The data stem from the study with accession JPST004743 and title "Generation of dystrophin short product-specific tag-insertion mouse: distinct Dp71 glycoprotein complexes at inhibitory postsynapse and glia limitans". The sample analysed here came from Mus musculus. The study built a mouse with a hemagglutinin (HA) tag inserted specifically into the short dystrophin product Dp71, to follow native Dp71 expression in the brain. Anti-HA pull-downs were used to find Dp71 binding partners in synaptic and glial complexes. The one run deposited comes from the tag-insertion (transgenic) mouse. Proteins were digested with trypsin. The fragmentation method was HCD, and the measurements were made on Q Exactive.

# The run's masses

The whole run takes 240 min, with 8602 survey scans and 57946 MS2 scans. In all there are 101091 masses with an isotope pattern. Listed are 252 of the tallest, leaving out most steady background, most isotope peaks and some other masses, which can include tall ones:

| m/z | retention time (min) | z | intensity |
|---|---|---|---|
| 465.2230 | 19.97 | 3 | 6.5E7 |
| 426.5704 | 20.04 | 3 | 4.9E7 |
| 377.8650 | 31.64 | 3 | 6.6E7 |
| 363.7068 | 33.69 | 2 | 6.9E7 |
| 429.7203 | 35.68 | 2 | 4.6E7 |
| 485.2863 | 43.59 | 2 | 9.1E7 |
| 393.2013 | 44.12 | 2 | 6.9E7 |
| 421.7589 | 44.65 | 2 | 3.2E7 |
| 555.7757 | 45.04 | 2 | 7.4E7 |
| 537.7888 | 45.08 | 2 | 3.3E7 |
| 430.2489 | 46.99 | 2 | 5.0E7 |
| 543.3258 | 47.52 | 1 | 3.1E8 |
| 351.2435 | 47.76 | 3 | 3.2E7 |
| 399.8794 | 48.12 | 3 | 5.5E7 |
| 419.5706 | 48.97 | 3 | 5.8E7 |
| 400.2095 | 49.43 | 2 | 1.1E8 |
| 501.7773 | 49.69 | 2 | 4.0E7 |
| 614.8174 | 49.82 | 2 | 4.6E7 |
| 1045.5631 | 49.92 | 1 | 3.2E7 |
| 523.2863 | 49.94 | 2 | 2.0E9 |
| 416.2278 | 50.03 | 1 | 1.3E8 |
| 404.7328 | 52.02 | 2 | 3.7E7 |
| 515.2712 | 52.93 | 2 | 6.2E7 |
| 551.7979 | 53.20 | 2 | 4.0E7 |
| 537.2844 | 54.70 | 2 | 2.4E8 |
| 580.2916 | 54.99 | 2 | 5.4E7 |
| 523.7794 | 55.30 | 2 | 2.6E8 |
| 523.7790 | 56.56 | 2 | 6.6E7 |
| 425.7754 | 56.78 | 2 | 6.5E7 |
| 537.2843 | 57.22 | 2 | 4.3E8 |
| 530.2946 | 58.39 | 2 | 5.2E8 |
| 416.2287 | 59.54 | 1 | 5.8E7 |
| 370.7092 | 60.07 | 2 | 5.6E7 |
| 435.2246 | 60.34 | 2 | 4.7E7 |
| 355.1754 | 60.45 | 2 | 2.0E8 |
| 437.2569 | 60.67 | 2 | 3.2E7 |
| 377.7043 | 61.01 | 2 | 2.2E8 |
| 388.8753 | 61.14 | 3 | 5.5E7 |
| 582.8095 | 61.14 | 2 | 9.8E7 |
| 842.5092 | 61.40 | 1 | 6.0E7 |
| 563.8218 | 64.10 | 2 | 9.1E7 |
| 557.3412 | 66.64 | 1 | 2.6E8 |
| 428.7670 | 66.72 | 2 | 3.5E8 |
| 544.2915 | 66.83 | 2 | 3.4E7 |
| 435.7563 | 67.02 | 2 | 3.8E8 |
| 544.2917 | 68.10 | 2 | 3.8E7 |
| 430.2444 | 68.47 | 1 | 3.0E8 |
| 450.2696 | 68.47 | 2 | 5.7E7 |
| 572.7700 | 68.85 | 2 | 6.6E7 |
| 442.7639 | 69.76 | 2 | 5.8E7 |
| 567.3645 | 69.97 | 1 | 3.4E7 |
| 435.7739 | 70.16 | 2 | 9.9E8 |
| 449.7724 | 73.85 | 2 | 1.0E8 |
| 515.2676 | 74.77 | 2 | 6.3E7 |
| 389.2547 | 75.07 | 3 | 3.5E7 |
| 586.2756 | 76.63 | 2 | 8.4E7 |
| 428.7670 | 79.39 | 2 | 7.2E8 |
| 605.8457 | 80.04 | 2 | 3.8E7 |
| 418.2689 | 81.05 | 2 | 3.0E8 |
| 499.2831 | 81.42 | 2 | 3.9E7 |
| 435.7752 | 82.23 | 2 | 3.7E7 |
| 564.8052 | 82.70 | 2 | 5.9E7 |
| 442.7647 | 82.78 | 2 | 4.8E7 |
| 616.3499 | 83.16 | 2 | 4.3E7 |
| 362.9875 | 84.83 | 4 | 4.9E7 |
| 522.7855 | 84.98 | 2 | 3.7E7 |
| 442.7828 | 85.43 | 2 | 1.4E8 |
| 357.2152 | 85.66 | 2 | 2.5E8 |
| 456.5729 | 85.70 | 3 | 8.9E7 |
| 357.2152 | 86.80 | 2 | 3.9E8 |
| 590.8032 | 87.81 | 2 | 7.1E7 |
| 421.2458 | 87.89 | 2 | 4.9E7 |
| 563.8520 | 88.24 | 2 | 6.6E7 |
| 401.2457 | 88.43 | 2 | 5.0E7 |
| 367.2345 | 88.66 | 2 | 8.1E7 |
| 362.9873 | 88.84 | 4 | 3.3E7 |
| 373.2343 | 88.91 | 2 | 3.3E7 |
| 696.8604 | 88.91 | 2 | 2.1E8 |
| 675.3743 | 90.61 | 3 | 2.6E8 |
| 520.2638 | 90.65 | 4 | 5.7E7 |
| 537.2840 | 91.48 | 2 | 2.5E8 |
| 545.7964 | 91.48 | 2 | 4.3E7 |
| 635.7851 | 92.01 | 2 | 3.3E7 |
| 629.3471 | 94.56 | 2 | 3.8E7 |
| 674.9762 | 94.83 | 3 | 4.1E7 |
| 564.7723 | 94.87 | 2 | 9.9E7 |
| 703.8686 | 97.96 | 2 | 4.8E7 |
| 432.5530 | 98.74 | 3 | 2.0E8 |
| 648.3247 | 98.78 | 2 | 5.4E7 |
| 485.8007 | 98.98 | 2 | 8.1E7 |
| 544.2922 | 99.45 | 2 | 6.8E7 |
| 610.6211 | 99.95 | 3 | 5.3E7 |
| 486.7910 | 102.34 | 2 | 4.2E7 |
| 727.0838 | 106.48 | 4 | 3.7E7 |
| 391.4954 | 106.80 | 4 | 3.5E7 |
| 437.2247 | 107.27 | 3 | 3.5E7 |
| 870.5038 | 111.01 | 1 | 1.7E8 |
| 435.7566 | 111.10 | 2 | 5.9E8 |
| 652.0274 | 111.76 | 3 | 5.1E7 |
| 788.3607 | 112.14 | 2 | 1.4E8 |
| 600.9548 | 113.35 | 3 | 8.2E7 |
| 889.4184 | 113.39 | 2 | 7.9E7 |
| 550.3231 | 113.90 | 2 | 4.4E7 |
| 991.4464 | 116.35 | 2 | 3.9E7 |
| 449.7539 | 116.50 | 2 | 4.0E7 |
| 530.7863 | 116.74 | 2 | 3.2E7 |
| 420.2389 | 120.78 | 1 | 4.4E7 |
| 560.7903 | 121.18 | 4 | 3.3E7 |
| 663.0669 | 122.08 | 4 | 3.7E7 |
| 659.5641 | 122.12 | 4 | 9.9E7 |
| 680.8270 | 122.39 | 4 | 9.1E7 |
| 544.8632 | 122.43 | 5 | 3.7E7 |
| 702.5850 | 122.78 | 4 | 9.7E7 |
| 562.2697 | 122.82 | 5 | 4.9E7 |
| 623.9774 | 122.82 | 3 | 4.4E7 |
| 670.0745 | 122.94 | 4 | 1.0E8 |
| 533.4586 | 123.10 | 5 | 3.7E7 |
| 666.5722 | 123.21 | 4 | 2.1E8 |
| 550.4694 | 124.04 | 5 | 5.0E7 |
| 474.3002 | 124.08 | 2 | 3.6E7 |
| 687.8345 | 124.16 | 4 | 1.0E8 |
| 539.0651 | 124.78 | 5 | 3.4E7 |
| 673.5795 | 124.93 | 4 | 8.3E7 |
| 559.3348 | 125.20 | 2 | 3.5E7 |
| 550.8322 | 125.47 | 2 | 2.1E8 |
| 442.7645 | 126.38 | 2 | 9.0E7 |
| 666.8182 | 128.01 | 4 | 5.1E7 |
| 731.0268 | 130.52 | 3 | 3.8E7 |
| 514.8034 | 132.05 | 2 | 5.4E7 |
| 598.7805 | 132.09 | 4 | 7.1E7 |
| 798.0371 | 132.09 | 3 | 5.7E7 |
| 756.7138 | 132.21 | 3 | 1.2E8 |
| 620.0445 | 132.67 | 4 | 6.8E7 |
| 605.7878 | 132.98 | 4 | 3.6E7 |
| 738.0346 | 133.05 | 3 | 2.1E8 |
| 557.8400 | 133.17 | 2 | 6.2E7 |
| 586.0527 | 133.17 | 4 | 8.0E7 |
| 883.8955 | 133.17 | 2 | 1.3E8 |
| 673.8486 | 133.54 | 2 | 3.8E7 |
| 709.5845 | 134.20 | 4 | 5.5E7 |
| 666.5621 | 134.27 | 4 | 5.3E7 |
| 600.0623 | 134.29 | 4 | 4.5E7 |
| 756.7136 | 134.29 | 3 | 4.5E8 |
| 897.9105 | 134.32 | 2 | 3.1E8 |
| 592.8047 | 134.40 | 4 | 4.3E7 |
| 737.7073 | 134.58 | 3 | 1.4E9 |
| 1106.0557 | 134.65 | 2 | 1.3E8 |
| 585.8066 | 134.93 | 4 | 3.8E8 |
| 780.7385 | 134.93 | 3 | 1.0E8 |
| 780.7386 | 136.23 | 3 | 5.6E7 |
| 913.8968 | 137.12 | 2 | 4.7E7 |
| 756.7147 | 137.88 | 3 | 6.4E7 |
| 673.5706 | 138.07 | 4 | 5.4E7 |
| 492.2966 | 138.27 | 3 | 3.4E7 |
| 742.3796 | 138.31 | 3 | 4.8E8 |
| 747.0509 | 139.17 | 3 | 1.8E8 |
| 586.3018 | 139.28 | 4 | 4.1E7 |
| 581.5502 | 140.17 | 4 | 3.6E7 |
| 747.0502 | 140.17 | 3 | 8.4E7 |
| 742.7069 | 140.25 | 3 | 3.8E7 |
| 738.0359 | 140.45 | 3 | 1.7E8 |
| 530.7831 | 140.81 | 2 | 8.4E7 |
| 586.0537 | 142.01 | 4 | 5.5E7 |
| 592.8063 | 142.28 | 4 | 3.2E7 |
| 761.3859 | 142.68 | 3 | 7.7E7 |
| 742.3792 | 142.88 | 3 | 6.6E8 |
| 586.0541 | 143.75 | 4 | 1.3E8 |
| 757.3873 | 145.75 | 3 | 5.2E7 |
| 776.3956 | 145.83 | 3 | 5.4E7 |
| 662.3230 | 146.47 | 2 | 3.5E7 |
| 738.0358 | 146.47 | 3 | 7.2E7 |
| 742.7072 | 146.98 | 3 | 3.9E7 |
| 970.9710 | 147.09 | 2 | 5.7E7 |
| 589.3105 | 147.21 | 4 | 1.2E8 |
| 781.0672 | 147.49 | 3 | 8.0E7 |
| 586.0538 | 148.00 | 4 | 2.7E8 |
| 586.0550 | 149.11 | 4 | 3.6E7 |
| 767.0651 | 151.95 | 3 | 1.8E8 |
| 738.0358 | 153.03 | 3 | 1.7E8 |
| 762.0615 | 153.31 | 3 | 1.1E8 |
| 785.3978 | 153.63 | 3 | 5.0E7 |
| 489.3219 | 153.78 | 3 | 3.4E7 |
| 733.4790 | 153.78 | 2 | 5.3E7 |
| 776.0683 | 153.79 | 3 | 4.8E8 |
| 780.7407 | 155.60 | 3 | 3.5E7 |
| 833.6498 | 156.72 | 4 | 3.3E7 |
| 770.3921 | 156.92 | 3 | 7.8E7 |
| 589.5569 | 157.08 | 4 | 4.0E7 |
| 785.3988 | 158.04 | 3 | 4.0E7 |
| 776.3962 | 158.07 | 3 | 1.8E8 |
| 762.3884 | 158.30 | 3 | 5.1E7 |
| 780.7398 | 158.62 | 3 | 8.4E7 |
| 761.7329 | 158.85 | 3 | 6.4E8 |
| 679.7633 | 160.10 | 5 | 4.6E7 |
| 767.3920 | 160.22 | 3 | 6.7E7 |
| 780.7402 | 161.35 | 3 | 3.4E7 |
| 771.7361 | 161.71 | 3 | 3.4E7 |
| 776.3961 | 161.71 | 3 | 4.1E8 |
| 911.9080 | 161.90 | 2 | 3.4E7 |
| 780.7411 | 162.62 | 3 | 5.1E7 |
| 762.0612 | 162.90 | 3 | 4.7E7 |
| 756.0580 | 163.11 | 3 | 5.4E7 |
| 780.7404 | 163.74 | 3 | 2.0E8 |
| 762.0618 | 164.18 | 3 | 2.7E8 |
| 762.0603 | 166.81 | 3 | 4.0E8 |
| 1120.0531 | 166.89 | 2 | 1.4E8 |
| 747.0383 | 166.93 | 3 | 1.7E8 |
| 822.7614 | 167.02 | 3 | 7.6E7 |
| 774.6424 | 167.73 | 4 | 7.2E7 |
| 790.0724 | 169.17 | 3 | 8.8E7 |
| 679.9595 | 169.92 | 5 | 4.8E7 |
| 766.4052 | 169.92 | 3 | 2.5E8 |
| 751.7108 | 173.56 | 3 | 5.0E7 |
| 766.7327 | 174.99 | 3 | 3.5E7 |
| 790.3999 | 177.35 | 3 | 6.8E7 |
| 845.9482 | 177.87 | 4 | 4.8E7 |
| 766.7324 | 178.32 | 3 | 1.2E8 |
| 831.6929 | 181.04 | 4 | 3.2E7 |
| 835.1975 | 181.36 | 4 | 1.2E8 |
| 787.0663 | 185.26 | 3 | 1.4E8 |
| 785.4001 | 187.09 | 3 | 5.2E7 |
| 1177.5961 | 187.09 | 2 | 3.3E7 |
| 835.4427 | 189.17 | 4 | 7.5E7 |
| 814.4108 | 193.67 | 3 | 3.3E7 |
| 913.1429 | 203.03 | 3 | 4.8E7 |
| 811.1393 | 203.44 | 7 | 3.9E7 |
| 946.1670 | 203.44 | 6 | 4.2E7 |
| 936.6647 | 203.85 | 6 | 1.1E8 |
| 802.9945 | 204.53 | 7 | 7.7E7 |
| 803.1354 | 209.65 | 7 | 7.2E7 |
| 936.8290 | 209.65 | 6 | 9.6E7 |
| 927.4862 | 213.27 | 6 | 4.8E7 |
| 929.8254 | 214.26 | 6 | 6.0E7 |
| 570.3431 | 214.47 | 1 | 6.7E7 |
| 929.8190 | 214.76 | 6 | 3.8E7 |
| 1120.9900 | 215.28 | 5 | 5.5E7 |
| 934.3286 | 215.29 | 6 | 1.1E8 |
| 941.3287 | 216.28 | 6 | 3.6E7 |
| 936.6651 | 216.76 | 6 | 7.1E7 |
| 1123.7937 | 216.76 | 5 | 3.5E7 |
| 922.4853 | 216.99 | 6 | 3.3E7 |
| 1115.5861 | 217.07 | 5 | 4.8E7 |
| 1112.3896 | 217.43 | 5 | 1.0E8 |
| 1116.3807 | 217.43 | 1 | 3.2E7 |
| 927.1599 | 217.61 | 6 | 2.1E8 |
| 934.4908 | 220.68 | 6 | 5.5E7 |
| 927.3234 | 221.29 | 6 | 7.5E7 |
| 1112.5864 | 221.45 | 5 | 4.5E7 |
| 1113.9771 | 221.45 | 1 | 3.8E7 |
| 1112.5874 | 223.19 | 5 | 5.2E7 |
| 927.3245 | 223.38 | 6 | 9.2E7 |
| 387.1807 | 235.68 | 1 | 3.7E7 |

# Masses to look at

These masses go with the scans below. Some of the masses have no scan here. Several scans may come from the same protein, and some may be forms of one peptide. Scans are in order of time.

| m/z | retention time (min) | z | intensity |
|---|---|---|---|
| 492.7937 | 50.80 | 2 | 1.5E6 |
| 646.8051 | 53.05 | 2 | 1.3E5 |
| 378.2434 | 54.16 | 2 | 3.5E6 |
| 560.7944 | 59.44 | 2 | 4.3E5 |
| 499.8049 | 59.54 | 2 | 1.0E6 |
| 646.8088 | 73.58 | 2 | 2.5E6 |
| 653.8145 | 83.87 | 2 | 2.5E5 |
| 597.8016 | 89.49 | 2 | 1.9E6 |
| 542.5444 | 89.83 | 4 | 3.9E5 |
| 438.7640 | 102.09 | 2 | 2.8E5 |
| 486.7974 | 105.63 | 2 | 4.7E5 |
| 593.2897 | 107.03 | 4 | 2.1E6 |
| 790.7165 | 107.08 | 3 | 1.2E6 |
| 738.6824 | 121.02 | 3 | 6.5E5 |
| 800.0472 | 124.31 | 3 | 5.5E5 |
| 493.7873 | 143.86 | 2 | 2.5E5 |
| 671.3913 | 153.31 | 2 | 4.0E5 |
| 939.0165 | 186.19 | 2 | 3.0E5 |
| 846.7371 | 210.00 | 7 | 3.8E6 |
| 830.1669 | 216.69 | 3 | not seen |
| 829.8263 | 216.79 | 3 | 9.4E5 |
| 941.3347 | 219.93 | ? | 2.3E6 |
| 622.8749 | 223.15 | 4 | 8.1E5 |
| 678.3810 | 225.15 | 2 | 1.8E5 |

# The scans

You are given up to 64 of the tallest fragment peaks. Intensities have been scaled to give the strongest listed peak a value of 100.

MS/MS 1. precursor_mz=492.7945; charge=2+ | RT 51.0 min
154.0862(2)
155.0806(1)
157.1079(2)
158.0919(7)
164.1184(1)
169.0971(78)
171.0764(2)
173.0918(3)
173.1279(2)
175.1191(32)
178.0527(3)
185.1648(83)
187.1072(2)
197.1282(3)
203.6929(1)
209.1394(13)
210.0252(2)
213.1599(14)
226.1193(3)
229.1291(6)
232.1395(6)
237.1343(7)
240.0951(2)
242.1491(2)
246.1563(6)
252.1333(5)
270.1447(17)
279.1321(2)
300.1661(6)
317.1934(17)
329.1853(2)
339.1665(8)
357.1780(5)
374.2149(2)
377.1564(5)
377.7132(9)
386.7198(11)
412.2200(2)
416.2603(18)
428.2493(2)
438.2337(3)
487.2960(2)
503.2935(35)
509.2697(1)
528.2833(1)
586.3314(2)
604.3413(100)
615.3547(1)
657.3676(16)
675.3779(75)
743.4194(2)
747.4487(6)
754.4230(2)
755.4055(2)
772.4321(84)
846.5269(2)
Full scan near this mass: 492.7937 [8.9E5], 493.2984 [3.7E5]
Best match: LVPATSVAAR 99%
Source protein: Family with sequence similarity 98, member C (Fam98c, E9PYD1)
Peak identities: 175.1191 y(1); 246.1563 y(2); 317.1934 y(3); 416.2603 y(4); 503.2935 y(5); 604.3413 y(6); 675.3779 y(7); 772.4321 y(8); 386.7198 y(8)^2; 213.1599 b(2); 157.1079 y(1)-18; 158.0919 y(1)-17; 229.1291 y(2)-17; 300.1661 y(3)-17; 586.3314 y(6)-18; 657.3676 y(7)-18; 329.1853 y(7)-18^2; 754.4230 y(8)-18; 755.4055 y(8)-17; 377.7132 y(8)-18^2; 185.1648 a(2); 155.0806 int AT-18; 169.0971 int PA; 173.0918 int AT; 187.1072 int SV; 197.1282 int VP; 242.1491 int VAA; 252.1333 int PAT-18; 270.1447 int PAT; 357.1780 int PATS

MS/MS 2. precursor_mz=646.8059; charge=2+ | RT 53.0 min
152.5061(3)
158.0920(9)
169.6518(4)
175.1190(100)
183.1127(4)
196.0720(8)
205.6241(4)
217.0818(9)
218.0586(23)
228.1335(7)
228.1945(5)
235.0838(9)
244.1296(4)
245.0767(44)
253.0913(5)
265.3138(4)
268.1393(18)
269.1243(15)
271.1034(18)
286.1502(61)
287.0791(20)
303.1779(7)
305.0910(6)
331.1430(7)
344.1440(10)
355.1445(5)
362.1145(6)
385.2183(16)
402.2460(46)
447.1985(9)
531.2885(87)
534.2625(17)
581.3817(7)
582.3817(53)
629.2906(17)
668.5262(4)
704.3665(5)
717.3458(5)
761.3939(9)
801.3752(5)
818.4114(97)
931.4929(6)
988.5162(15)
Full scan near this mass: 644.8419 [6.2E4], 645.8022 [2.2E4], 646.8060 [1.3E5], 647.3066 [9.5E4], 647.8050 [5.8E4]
Best match: unknown

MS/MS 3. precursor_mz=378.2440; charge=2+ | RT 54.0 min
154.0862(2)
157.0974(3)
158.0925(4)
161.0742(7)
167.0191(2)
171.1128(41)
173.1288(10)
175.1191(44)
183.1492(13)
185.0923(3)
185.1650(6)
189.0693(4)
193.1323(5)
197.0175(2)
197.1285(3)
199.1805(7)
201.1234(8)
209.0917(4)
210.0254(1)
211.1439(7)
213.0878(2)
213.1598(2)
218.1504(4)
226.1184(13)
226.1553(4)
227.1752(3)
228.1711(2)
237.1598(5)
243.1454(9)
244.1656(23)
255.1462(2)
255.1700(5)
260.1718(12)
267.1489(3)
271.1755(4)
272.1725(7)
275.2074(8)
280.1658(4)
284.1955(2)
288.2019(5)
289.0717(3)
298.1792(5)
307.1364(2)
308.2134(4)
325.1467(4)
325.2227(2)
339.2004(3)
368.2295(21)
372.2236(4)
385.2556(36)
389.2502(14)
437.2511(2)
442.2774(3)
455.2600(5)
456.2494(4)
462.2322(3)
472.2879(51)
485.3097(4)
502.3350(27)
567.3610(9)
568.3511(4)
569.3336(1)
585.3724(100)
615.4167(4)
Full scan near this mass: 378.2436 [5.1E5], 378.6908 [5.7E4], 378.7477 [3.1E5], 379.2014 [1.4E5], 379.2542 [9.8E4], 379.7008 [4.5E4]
Best match: AVLSPIR 99%
Source protein: Family with sequence similarity 98, member C (Fam98c, E9PYD1)
Peak identities: 175.1191 y(1); 288.2019 y(2); 385.2556 y(3); 472.2879 y(4); 585.3724 y(5); 171.1128 b(2); 284.1955 b(3); 158.0925 y(1)-17; 271.1755 y(2)-17; 368.2295 y(3)-17; 455.2600 y(4)-17; 567.3610 y(5)-18; 568.3511 y(5)-17; 157.0974 int SP-28; 173.1288 int LS-28; 183.1492 int PI-28; 185.0923 int SP; 185.1650 int VL-28; 201.1234 int LS; 211.1439 int PI; 213.1598 int VL

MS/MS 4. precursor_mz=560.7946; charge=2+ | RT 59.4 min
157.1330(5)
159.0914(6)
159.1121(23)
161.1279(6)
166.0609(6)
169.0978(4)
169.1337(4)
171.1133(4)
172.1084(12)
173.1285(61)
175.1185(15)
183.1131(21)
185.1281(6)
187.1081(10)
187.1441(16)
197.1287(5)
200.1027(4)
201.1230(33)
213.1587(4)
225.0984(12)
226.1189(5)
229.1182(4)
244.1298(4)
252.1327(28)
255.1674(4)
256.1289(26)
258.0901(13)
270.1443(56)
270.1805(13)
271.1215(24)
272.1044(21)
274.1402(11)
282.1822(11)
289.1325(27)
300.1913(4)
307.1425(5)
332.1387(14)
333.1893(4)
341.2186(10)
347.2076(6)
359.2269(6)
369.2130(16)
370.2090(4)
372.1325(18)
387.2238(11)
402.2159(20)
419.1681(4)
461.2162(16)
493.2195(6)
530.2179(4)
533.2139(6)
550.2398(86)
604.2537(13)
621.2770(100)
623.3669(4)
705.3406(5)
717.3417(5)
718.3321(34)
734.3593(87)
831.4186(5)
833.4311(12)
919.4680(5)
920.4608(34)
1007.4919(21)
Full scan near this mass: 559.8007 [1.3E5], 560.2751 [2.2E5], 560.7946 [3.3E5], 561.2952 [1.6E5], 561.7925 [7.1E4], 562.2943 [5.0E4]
Best match: ISSVLAGGSC[Carbamidomethyl]R[Methyl] 85%
Source protein: Keratin, type I cytoskeletal 16 (KRT16, P08779, Homo sapiens) (or a close relative), a common contaminant
Peak identities: 493.2195 y(4); 550.2398 y(5); 621.2770 y(6); 734.3593 y(7); 833.4311 y(8); 920.4608 y(9); 1007.4919 y(10); 201.1230 b(2); 387.2238 b(4); 172.1084 y(1)-17; 332.1387 y(2)-17; 419.1681 y(3)-17; 533.2139 y(5)-17; 604.2537 y(6)-17; 183.1131 b(2)-18; 270.1443 b(3)-18; 369.2130 b(4)-18; 173.1285 a(2); 359.2269 a(4); 157.1330 int LA-28; 159.1121 int SV-28; 169.0978 int SV-18; 185.1281 int LA; 187.1081 int SV; 213.1587 int VL; 256.1289 int SSV-18; 274.1402 int SSV; 282.1822 int SVL-18; 300.1913 int SVL; 341.2186 int VLAG

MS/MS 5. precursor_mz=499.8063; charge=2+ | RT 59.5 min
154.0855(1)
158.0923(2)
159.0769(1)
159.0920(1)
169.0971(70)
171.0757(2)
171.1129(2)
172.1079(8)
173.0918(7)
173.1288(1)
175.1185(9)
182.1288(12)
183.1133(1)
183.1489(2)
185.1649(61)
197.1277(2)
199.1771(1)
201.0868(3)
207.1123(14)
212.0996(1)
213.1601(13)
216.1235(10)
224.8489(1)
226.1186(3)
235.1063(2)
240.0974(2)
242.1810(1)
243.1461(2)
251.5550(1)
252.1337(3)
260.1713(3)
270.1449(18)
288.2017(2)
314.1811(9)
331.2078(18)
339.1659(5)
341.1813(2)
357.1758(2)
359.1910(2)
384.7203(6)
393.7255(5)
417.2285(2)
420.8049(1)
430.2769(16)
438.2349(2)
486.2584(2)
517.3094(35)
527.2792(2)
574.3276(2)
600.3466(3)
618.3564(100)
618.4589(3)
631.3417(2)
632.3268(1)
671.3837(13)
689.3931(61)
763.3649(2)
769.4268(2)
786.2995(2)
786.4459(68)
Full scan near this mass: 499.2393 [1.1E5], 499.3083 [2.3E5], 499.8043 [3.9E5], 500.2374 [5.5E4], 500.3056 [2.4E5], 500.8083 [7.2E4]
Compared with scan 1, the neutral mass is about 14.02 Da heavier. The peaks in common include that scan's b(2). Shifted by that mass: that scan's y(3) to 331.2078, y(4) to 430.2769, y(5) to 517.3094, y(6) to 618.3564, y(7) to 689.3931.
Best match: LVPATSVAAR[Methyl] 70%
Source protein: Family with sequence similarity 98, member C (Fam98c, E9PYD1), if the peptide is right
Peak identities: 260.1713 y(2); 331.2078 y(3); 430.2769 y(4); 517.3094 y(5); 618.3564 y(6); 689.3931 y(7); 786.4459 y(8); 393.7255 y(8)^2; 213.1601 b(2); 172.1079 y(1)-17; 243.1461 y(2)-17; 314.1811 y(3)-17; 600.3466 y(6)-18; 671.3837 y(7)-18; 769.4268 y(8)-17; 384.7203 y(8)-18^2; 185.1649 a(2); 169.0971 int PA; 171.1129 int VA; 173.0918 int AT; 197.1277 int VP; 252.1337 int PAT-18; 270.1449 int PAT; 357.1758 int PATS; 359.1910 int ATSV; 527.2792 int PATSVA

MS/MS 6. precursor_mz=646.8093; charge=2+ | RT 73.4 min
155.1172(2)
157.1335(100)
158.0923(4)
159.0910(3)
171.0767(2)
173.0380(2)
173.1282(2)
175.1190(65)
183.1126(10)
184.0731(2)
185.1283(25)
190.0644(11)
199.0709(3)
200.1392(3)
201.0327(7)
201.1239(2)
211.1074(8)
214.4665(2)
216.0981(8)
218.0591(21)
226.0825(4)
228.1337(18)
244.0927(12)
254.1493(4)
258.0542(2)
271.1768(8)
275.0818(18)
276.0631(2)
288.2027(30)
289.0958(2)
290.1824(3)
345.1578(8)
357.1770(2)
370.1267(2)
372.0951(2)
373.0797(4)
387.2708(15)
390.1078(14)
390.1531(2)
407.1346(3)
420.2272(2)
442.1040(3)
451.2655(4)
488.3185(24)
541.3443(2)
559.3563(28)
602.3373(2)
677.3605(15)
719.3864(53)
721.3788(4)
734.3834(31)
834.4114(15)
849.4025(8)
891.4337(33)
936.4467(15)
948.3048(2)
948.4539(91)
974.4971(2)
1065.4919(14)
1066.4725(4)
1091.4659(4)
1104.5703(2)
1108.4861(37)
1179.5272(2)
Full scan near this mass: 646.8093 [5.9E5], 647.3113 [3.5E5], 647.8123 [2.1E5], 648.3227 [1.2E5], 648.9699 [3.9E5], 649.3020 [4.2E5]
Best match: ALC[Carbamidomethyl]GGDC[Carbamidomethyl]ATVLR 99%
Source protein: Family with sequence similarity 98, member C (Fam98c, E9PYD1)
Peak identities: 175.1190 y(1); 288.2027 y(2); 387.2708 y(3); 488.3185 y(4); 559.3563 y(5); 719.3864 y(6); 834.4114 y(7); 891.4337 y(8); 948.4539 y(9); 1108.4861 y(10); 185.1283 b(2); 345.1578 b(3); 158.0923 y(1)-17; 271.1768 y(2)-17; 541.3443 y(5)-18; 1091.4659 y(10)-17; 157.1335 a(2); 173.1282 int TV-28; 183.1126 int TV-18; 190.0644 int C[Carbamidomethyl]G-28; 201.1239 int TV; 218.0591 int C[Carbamidomethyl]G; 275.0818 int C[Carbamidomethyl]GG; 276.0631 int DC[Carbamidomethyl]; 390.1078 int C[Carbamidomethyl]GGD

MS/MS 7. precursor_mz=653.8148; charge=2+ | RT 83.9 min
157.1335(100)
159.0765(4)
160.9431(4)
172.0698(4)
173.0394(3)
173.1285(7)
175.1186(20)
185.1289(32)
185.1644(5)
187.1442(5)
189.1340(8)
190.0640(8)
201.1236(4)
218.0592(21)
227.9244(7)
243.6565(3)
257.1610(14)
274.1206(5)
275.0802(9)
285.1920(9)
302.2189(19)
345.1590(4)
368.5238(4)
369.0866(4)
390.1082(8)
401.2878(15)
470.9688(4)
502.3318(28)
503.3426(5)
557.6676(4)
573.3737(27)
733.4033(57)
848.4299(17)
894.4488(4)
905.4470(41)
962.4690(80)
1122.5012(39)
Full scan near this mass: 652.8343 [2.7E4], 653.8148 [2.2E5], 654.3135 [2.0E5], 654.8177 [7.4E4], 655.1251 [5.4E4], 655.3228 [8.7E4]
Relative to scan 6, this peptide measures about 14.01 Da heavier. Recurring here: that scan's b(2) and b(3). Moved by the same mass: scan 6's y(1) to 189.1340, y(2) to 302.2189, y(3) to 401.2878, y(4) to 502.3318, y(5) to 573.3737.
Best match: ALC[Carbamidomethyl]GGDC[Carbamidomethyl]ATVLR[Methyl] 85%
Source protein: Family with sequence similarity 98, member C (Fam98c, E9PYD1)
Peak identities: 189.1340 y(1); 302.2189 y(2); 401.2878 y(3); 502.3318 y(4); 573.3737 y(5); 733.4033 y(6); 848.4299 y(7); 905.4470 y(8); 962.4690 y(9); 1122.5012 y(10); 185.1289 b(2); 345.1590 b(3); 285.1920 y(2)-17; 157.1335 a(2); 173.1285 int TV-28; 190.0640 int C[Carbamidomethyl]G-28; 201.1236 int TV; 218.0592 int C[Carbamidomethyl]G; 274.1206 int LC[Carbamidomethyl]; 275.0802 int C[Carbamidomethyl]GG; 390.1082 int C[Carbamidomethyl]GGD

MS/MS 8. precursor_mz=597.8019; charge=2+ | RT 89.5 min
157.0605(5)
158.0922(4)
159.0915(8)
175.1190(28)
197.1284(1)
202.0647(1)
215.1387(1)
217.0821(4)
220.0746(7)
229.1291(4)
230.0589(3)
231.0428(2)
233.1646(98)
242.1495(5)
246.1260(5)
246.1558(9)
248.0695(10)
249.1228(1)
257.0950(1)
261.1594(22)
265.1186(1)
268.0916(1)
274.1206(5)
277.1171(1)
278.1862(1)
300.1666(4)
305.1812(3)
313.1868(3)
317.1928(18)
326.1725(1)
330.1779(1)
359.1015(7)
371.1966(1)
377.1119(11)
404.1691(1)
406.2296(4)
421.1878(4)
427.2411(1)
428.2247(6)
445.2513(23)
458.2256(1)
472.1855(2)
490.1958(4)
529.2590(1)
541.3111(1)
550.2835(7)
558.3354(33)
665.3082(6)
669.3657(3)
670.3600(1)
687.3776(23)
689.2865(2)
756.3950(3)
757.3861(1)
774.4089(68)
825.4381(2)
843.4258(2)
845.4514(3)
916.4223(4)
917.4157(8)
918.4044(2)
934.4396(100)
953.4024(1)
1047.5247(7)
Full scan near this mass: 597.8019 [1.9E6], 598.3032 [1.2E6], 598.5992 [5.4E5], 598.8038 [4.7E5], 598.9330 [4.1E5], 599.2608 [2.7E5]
Best match: FLC[Carbamidomethyl]SELQAAR 99%
Source protein: Family with sequence similarity 98, member C (Fam98c, E9PYD1)
Peak identities: 175.1190 y(1); 246.1558 y(2); 317.1928 y(3); 445.2513 y(4); 558.3354 y(5); 687.3776 y(6); 774.4089 y(7); 934.4396 y(8); 1047.5247 y(9); 261.1594 b(2); 421.1878 b(3); 158.0922 y(1)-17; 229.1291 y(2)-17; 300.1666 y(3)-17; 427.2411 y(4)-18; 428.2247 y(4)-17; 541.3111 y(5)-17; 669.3657 y(6)-18; 756.3950 y(7)-18; 757.3861 y(7)-17; 916.4223 y(8)-18; 917.4157 y(8)-17; 233.1646 a(2); 217.0821 int SE; 220.0746 int C[Carbamidomethyl]S-28; 230.0589 int C[Carbamidomethyl]S-18; 242.1495 int LQ; 246.1260 int LC[Carbamidomethyl]-28; 248.0695 int C[Carbamidomethyl]S; 274.1206 int LC[Carbamidomethyl]; 313.1868 int LQA; 359.1015 int C[Carbamidomethyl]SE-18; 377.1119 int C[Carbamidomethyl]SE; 458.2256 int SELQ; 490.1958 int LC[Carbamidomethyl]SE

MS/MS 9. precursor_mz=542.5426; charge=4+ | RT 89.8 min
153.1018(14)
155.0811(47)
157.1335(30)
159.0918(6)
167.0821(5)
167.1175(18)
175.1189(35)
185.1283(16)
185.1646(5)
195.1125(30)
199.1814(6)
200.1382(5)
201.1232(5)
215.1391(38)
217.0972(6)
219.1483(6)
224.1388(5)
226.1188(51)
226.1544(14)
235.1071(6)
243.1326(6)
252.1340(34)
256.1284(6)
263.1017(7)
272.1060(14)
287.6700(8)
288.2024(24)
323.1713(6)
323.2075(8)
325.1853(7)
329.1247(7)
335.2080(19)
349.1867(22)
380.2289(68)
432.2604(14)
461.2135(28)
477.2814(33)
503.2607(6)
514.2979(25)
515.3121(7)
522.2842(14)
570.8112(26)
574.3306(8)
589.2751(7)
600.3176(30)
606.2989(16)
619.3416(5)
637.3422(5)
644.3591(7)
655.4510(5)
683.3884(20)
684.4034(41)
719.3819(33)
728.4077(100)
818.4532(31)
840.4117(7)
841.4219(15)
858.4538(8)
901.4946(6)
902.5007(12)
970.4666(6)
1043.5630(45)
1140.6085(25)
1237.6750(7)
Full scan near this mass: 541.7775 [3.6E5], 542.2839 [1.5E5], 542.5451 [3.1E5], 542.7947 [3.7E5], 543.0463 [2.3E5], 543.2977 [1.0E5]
Best match: none found

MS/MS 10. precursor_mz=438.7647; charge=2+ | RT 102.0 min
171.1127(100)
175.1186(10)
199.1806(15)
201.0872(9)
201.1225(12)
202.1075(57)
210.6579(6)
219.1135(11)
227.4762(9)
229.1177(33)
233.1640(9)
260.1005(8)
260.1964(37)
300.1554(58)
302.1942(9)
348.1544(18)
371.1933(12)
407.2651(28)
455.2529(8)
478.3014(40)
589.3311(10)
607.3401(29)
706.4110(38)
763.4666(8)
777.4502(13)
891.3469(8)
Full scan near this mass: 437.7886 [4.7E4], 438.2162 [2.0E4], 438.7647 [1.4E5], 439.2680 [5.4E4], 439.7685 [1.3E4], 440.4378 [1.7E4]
Best match: VAVEAFLK 99%
Source protein: Phosphatidylinositol polyphosphate 5-phosphatase type IV (Inpp5e, Q9JII1)
Peak identities: 260.1964 y(2); 407.2651 y(3); 478.3014 y(4); 607.3401 y(5); 706.4110 y(6); 777.4502 y(7); 171.1127 b(2); 589.3311 y(5)-18; 201.0872 int EA; 201.1225 int VE-28; 219.1135 int AF; 229.1177 int VE; 300.1554 int AVE; 348.1544 int EAF; 371.1933 int AVEA

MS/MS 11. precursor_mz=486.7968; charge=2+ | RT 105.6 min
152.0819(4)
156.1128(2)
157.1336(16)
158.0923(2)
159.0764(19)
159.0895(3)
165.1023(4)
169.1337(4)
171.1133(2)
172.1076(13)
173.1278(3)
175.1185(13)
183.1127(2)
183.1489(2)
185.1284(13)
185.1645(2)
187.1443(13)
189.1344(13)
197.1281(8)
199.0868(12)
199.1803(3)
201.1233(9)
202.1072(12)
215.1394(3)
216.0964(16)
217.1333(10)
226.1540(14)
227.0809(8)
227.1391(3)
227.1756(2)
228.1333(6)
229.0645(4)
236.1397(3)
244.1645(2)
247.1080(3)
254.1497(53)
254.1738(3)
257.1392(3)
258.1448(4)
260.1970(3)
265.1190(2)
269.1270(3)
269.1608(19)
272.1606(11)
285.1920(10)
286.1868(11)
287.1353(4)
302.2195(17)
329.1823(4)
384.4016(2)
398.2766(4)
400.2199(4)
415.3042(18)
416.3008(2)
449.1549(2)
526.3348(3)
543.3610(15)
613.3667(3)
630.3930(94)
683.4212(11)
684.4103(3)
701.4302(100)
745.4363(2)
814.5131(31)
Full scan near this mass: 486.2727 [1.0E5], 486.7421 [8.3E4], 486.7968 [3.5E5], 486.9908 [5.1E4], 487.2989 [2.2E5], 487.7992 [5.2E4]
Best match: GTLASQLLR[Methyl] 85%
Source protein: Family with sequence similarity 98, member C (Fam98c, E9PYD1)
Peak identities: 189.1344 y(1); 302.2195 y(2); 415.3042 y(3); 543.3610 y(4); 630.3930 y(5); 701.4302 y(6); 814.5131 y(7); 159.0764 b(2); 272.1606 b(3); 172.1076 y(1)-17; 285.1920 y(2)-17; 398.2766 y(3)-17; 526.3348 y(4)-17; 613.3667 y(5)-17; 683.4212 y(6)-18; 684.4103 y(6)-17; 254.1497 b(3)-18; 244.1645 a(3); 157.1336 int LA-28; 185.1284 int LA; 187.1443 int TL-28; 197.1281 int TL-18; 199.1803 int LL-28; 215.1394 int TL; 216.0964 int SQ; 227.1756 int LL; 287.1353 int ASQ; 329.1823 int SQL; 400.2199 int LASQ

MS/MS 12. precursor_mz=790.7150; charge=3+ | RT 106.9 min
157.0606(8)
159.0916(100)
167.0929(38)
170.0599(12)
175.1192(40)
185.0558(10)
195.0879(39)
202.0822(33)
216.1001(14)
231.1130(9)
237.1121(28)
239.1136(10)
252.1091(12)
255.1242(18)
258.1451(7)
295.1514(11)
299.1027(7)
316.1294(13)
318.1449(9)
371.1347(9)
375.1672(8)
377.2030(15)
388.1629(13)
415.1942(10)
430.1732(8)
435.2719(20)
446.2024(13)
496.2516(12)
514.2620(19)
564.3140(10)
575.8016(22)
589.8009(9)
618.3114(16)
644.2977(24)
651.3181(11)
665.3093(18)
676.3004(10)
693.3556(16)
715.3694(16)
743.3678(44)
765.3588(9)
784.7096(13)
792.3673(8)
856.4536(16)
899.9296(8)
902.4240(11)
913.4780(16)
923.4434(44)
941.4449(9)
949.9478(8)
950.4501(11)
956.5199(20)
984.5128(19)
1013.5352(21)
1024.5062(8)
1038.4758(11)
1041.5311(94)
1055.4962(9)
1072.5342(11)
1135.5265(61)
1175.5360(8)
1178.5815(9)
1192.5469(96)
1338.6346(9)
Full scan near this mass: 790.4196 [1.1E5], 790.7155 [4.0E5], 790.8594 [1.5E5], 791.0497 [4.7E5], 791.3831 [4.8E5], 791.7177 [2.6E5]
Best match: REEGTAVLGAGHGPDTEEEFLR 99%
Source protein: Family with sequence similarity 98, member C (Fam98c, E9PYD1)
Peak identities: 175.1192 y(1); 435.2719 y(3); 564.3140 y(4); 693.3556 y(5); 923.4434 y(7); 1038.4758 y(8); 1135.5265 y(9); 1192.5469 y(10); 665.3093 y(11)^2; 415.1942 b(3); 644.2977 b(6); 743.3678 b(7); 856.4536 b(8); 913.4780 b(9); 984.5128 b(10); 1041.5311 b(11); 1178.5815 b(12); 589.8009 b(12)^2; 618.3114 b(13)^2; 941.4449 y(18)-17^2; 1024.5062 b(11)-17; 715.3694 a(7); 956.5199 a(10); 1013.5352 a(11); 784.7096 precursor-18^3; 167.0929 int GH-28; 195.0879 int GH; 252.1091 int GHG

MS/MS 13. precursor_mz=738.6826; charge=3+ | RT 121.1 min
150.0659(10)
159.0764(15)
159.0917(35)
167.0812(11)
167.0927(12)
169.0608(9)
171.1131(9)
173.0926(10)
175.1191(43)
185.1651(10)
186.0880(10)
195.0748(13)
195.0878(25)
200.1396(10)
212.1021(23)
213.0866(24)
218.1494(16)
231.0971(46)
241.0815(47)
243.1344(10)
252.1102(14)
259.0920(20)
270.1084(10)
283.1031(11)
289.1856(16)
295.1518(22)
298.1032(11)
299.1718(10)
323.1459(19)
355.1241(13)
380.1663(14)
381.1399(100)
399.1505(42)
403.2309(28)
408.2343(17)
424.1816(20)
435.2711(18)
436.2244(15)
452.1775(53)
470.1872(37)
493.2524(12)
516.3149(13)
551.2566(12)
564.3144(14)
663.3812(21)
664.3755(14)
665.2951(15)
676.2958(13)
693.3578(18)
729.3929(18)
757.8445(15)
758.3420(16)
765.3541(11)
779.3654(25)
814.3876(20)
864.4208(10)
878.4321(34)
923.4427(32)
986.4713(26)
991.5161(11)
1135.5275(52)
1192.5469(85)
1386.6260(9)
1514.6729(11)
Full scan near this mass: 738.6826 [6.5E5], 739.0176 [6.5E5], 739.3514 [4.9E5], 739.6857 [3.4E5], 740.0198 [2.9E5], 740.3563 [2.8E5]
Compared with scan 12, the neutral mass is about 156.10 Da lighter. The peaks in common include that scan's y(1), y(3), y(4), y(5), y(7), y(9) and y(10). Shifted by that mass: that scan's b(3) to 259.0920 (b(2) here).
Best match: EEGTAVLGAGHGPDTEEEFLR 99%
Source protein: Family with sequence similarity 98, member C (Fam98c, E9PYD1)
Peak identities: 175.1191 y(1); 435.2711 y(3); 564.3144 y(4); 693.3578 y(5); 923.4427 y(7); 1135.5275 y(9); 1192.5469 y(10); 1386.6260 y(12); 1514.6729 y(14); 757.8445 y(14)^2; 814.3876 y(15)^2; 259.0920 b(2); 241.0815 b(2)-18; 298.1032 b(3)-18; 399.1505 b(4)-18; 470.1872 b(5)-18; 231.0971 a(2); 186.0880 int GAG; 252.1102 int GHG; 270.1084 int GPD; 299.1718 int LGAG; 323.1459 int GAGH; 758.3420 y(14)^2 13C
Another precursor seems to contribute: LGEHNIDVLEGNEQFINAAK (3+), giving 171.1131 b(2); 218.1494 y(2); 289.1856 y(3); 403.2309 y(4); 516.3149 y(5); 551.2566 b(5); 663.3812 y(6); 779.3654 b(7); 878.4321 b(8); 991.5161 b(9)

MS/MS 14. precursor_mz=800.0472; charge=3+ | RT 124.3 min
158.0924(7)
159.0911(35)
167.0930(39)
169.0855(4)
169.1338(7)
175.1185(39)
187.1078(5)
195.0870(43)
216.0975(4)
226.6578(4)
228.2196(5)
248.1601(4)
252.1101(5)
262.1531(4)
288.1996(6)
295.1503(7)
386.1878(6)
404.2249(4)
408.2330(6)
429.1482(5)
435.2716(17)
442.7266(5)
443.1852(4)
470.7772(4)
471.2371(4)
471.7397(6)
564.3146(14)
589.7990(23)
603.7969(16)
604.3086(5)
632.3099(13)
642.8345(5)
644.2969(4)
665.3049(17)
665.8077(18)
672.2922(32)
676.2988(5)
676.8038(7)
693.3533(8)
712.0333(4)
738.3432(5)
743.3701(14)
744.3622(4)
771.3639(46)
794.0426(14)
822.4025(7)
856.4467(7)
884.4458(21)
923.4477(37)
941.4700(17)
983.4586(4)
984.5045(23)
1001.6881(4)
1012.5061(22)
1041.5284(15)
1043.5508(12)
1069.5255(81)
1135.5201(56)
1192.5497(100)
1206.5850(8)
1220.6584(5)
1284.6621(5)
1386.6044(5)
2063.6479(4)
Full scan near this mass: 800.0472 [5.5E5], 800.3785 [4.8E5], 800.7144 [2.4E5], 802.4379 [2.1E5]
Best match: [Formyl]-REEGTAVLGAGHGPDTEEEFLR 45%
Source protein: Family with sequence similarity 98, member C (Fam98c, E9PYD1), if the peptide is right
Peak identities: 175.1185 y(1); 288.1996 y(2); 435.2716 y(3); 564.3146 y(4); 693.3533 y(5); 822.4025 y(6); 923.4477 y(7); 1135.5201 y(9); 1192.5497 y(10); 665.3049 y(11)^2; 443.1852 b(3); 672.2922 b(6); 771.3639 b(7); 386.1878 b(7)^2; 884.4458 b(8); 442.7266 b(8)^2; 941.4700 b(9); 471.2371 b(9)^2; 1012.5061 b(10); 1069.5255 b(11); 1206.5850 b(12); 603.7969 b(12)^2; 632.3099 b(13)^2; 738.3432 b(15)^2; 158.0924 y(1)-17; 644.2969 a(6); 743.3701 a(7); 856.4467 a(8); 984.5045 a(10); 1041.5284 a(11); 794.0426 precursor-18^3; 167.0930 int GH-28; 195.0870 int GH; 252.1101 int GHG; 665.8077 y(11)^2 13C

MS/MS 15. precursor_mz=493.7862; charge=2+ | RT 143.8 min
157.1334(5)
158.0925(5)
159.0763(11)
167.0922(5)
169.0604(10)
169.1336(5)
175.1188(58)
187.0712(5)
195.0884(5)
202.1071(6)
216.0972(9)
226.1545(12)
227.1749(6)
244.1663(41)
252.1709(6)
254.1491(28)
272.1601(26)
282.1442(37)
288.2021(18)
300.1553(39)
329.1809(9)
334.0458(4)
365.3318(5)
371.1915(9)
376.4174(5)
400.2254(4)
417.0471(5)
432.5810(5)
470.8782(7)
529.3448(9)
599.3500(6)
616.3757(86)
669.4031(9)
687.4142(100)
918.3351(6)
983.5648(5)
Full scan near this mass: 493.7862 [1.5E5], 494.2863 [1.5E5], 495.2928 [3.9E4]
Best match: [Formyl]-GTLASQLLR 85%
Source protein: Family with sequence similarity 98, member C (Fam98c, E9PYD1)
Peak identities: 175.1188 y(1); 288.2021 y(2); 529.3448 y(4); 616.3757 y(5); 687.4142 y(6); 187.0712 b(2); 300.1553 b(3); 371.1915 b(4); 158.0925 y(1)-17; 599.3500 y(5)-17; 669.4031 y(6)-18; 169.0604 b(2)-18; 282.1442 b(3)-18; 159.0763 a(2); 272.1601 a(3); 216.0972 int SQ; 227.1749 int LL; 329.1809 int SQL

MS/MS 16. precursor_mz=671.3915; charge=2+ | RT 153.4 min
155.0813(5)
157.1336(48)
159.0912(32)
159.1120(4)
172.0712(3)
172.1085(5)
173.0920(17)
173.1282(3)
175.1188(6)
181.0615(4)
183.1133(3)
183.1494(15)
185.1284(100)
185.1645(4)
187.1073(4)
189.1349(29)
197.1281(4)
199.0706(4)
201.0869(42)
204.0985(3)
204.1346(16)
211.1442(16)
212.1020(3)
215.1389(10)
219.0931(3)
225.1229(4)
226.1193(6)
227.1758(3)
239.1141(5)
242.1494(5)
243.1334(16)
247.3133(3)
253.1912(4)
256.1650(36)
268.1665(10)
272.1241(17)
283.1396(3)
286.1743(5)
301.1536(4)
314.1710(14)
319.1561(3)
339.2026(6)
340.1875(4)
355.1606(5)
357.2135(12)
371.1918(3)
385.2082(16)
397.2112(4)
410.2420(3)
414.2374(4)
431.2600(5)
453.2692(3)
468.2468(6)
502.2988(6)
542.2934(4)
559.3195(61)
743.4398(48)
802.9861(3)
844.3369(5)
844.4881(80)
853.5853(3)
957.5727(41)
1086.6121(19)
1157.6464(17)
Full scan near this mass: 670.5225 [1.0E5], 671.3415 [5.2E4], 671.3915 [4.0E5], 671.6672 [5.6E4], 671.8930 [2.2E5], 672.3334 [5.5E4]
Best match: LAAELTALGALER[Methyl] 75% or LAAELTALGALE[Methyl]R 15%
Localization is not certain.
Source protein: Family with sequence similarity 98, member C (Fam98c, E9PYD1)
Peak identities (best match): 189.1349 y(1); 431.2600 y(3); 502.2988 y(4); 559.3195 y(5); 743.4398 y(7); 844.4881 y(8); 957.5727 y(9); 1086.6121 y(10); 1157.6464 y(11); 185.1284 b(2); 256.1650 b(3); 385.2082 b(4); 172.1085 y(1)-17; 301.1536 y(2)-17; 414.2374 y(3)-17; 542.2934 y(5)-17; 157.1336 a(2); 357.2135 a(4); 155.0813 int TA-18; 173.0920 int TA; 197.1281 int LT-18; 201.0869 int AE; 215.1389 int LT; 225.1229 int EL-18; 242.1494 int ALG; 243.1334 int EL; 268.1665 int LTA-18; 272.1241 int AAE; 286.1743 int LTA; 314.1710 int AEL; 371.1918 int GALE

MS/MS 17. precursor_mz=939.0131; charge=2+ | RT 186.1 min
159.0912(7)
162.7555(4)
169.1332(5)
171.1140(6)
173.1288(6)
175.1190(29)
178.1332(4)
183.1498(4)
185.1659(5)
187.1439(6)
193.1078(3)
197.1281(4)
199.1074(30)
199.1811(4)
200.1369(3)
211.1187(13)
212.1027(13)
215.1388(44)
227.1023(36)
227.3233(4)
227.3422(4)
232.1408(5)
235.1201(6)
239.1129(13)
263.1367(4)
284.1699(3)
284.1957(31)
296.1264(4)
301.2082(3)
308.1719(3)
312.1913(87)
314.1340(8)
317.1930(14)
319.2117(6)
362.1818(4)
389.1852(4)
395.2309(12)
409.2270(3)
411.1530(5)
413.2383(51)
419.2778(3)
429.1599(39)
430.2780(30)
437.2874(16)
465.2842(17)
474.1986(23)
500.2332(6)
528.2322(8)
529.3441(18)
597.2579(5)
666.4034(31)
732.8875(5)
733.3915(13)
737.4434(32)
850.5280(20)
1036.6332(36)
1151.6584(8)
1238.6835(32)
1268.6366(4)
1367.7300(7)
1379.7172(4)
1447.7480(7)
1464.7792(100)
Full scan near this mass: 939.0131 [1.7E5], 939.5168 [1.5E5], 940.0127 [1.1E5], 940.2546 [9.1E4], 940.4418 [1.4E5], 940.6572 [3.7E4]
Best match: [Formyl]-GLLTPESDVSIAHVLAAR 85%
Source protein: Family with sequence similarity 98, member C (Fam98c, E9PYD1)
Peak identities: 175.1190 y(1); 317.1930 y(3); 430.2780 y(4); 529.3441 y(5); 666.4034 y(6); 737.4434 y(7); 850.5280 y(8); 1036.6332 y(10); 1151.6584 y(11); 1238.6835 y(12); 1367.7300 y(13); 1464.7792 y(14); 732.8875 y(14)^2; 199.1074 b(2); 312.1913 b(3); 413.2383 b(4); 1447.7480 b(14); 395.2309 b(4)-18; 171.1140 a(2); 284.1957 a(3); 187.1439 int LT-28; 197.1281 int LT-18; 215.1388 int LT; 227.1023 int PE; 296.1264 int PES-18; 308.1719 int AHV; 314.1340 int PES; 429.1599 int PESD; 528.2322 int PESDV

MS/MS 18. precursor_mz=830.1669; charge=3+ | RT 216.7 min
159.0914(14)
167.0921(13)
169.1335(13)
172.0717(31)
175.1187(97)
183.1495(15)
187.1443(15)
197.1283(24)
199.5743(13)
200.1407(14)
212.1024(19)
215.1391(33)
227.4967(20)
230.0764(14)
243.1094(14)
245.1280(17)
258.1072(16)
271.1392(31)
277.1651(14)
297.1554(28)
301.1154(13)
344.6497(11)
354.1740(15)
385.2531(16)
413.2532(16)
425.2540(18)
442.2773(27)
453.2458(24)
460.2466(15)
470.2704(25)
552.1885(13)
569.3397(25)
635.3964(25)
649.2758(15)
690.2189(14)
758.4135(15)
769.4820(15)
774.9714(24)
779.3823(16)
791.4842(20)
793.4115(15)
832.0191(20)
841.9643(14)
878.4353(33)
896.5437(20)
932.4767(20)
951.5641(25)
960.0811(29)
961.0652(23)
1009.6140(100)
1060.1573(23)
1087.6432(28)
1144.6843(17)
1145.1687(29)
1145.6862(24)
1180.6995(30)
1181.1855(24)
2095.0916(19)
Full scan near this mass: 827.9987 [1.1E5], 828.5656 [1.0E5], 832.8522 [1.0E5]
Best match: KANGVVQELTLTLQALGLPRPLR as its M+1 isotope 90%
Source protein: Family with sequence similarity 98, member C (Fam98c, E9PYD1)
Peak identities: 175.1187 y(1); 385.2531 y(3); 774.9714 y(14)^2; 960.0811 y(17)^2; 1009.6140 y(18)^2; 1087.6432 y(20)^2; 1144.6843 y(21)^2; 200.1407 b(2); 470.2704 b(5); 569.3397 b(6); 791.4842 y(7)-17; 951.5641 y(17)-17^2; 297.1554 b(3)-17; 354.1740 b(4)-17; 453.2458 b(5)-17; 442.2773 a(5); 243.1094 int ANG; 271.1392 int NGV

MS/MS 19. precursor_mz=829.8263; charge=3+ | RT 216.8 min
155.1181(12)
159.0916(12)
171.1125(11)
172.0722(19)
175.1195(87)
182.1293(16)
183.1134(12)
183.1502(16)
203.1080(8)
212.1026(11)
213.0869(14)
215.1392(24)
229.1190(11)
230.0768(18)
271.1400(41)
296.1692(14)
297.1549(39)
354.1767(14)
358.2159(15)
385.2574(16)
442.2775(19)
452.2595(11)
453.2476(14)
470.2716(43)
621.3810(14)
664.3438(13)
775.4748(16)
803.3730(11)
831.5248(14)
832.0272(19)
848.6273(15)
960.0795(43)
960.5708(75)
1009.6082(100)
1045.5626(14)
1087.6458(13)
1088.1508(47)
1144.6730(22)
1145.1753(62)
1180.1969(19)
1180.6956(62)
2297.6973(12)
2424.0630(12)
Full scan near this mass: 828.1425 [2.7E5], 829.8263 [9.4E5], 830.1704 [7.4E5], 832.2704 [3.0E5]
Best match: KANGVVQELTLTLQALGLPRPLR 90%
Source protein: Family with sequence similarity 98, member C (Fam98c, E9PYD1)
Peak identities: 175.1195 y(1); 385.2574 y(3); 831.5248 y(15)^2; 960.0795 y(17)^2; 1009.6082 y(18)^2; 1087.6458 y(20)^2; 1144.6730 y(21)^2; 1180.1969 y(22)^2; 470.2716 b(5); 621.3810 y(5)-17; 182.1293 b(2)-18; 183.1134 b(2)-17; 296.1692 b(3)-18; 297.1549 b(3)-17; 354.1767 b(4)-17; 452.2595 b(5)-18; 453.2476 b(5)-17; 442.2775 a(5); 171.1125 int LG; 172.0722 int NG; 215.1392 int LT; 271.1400 int NGV; 832.0272 y(15)^2 13C

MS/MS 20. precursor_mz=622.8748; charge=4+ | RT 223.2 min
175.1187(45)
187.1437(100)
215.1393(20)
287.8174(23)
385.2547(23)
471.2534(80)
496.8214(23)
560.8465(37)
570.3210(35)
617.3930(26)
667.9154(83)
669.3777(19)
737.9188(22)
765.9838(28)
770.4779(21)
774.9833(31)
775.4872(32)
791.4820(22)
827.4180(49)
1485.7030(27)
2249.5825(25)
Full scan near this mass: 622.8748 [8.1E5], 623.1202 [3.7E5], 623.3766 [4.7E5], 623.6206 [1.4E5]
Best match: KAN[Deamidated]GVVQELTLTLQALGLPRPLR 85%
Source protein: Family with sequence similarity 98, member C (Fam98c, E9PYD1)
Peak identities: 175.1187 y(1); 385.2547 y(3); 496.8214 y(9)^2; 560.8465 y(10)^2; 617.3930 y(11)^2; 667.9154 y(12)^2; 774.9833 y(14)^2; 471.2534 b(5); 570.3210 b(6); 827.4180 b(8); 791.4820 y(7)-17; 765.9838 y(14)-18^2; 187.1437 int LT-28; 215.1393 int LT; 775.4872 y(14)^2 13C

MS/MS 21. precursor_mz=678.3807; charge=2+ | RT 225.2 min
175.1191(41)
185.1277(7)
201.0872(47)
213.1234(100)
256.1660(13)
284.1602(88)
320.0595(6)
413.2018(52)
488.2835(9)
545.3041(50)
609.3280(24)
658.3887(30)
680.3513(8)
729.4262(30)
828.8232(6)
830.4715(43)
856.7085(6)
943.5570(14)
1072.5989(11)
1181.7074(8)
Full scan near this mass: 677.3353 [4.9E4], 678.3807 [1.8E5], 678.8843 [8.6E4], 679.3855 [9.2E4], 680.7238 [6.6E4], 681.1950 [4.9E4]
Best match: [Formyl]-LAAELTALGALER 90%
Source protein: Family with sequence similarity 98, member C (Fam98c, E9PYD1)
Peak identities: 175.1191 y(1); 488.2835 y(4); 545.3041 y(5); 658.3887 y(6); 729.4262 y(7); 830.4715 y(8); 943.5570 y(9); 1072.5989 y(10); 213.1234 b(2); 284.1602 b(3); 413.2018 b(4); 609.3280 b(6)-18; 185.1277 a(2); 256.1660 a(3); 201.0872 int AE

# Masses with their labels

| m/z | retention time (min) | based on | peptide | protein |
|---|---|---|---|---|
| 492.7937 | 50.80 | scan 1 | LVPATSVAAR | Fam98c |
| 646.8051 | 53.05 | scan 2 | unknown | - |
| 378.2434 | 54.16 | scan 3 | AVLSPIR | Fam98c |
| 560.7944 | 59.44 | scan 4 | ISSVLAGGSC[Carbamidomethyl]R[Methyl] | KRT16 of Homo sapiens (or a close relative), a contaminant |
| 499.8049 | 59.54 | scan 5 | LVPATSVAAR[Methyl] (uncertain) | Fam98c, if the peptide is right |
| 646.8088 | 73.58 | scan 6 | ALC[Carbamidomethyl]GGDC[Carbamidomethyl]ATVLR | Fam98c |
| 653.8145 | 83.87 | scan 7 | ALC[Carbamidomethyl]GGDC[Carbamidomethyl]ATVLR[Methyl] | Fam98c |
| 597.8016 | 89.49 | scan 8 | FLC[Carbamidomethyl]SELQAAR | Fam98c |
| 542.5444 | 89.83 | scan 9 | unknown | - |
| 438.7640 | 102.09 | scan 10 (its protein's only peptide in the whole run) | VAVEAFLK | Inpp5e (rests on one peptide) |
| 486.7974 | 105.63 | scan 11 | GTLASQLLR[Methyl] | Fam98c |
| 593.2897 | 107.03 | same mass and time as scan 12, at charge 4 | REEGTAVLGAGHGPDTEEEFLR | Fam98c |
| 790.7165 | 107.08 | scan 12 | REEGTAVLGAGHGPDTEEEFLR | Fam98c |
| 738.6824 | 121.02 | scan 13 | EEGTAVLGAGHGPDTEEEFLR | Fam98c |
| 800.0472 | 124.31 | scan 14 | [Formyl]-REEGTAVLGAGHGPDTEEEFLR (only a guess) | Fam98c, if the peptide is right |
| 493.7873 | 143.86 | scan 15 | [Formyl]-GTLASQLLR | Fam98c |
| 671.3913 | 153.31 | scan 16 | LAAELTALGALER[Methyl] (site uncertain) | Fam98c |
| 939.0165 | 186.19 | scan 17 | [Formyl]-GLLTPESDVSIAHVLAAR | Fam98c |
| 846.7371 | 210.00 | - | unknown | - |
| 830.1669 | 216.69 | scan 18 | KANGVVQELTLTLQALGLPRPLR as its M+1 isotope | Fam98c |
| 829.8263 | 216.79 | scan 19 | KANGVVQELTLTLQALGLPRPLR | Fam98c |
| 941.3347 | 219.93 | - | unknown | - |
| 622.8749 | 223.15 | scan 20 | KAN[Deamidated]GVVQELTLTLQALGLPRPLR | Fam98c |
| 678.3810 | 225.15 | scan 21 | [Formyl]-LAAELTALGALER | Fam98c |

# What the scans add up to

- Scans 1, 3, 6, 7, 8, 11, 12, 13, 15, 16, 17, 18, 19, 20 and 21: 10 peptides of Family with sequence similarity 98, member C (Fam98c, E9PYD1). These scans cover residues 38-72, 87-98, 109-118, 140-171, 249-273 and 279-288 of its 344 residues. Scans 5 and 14 may belong here too.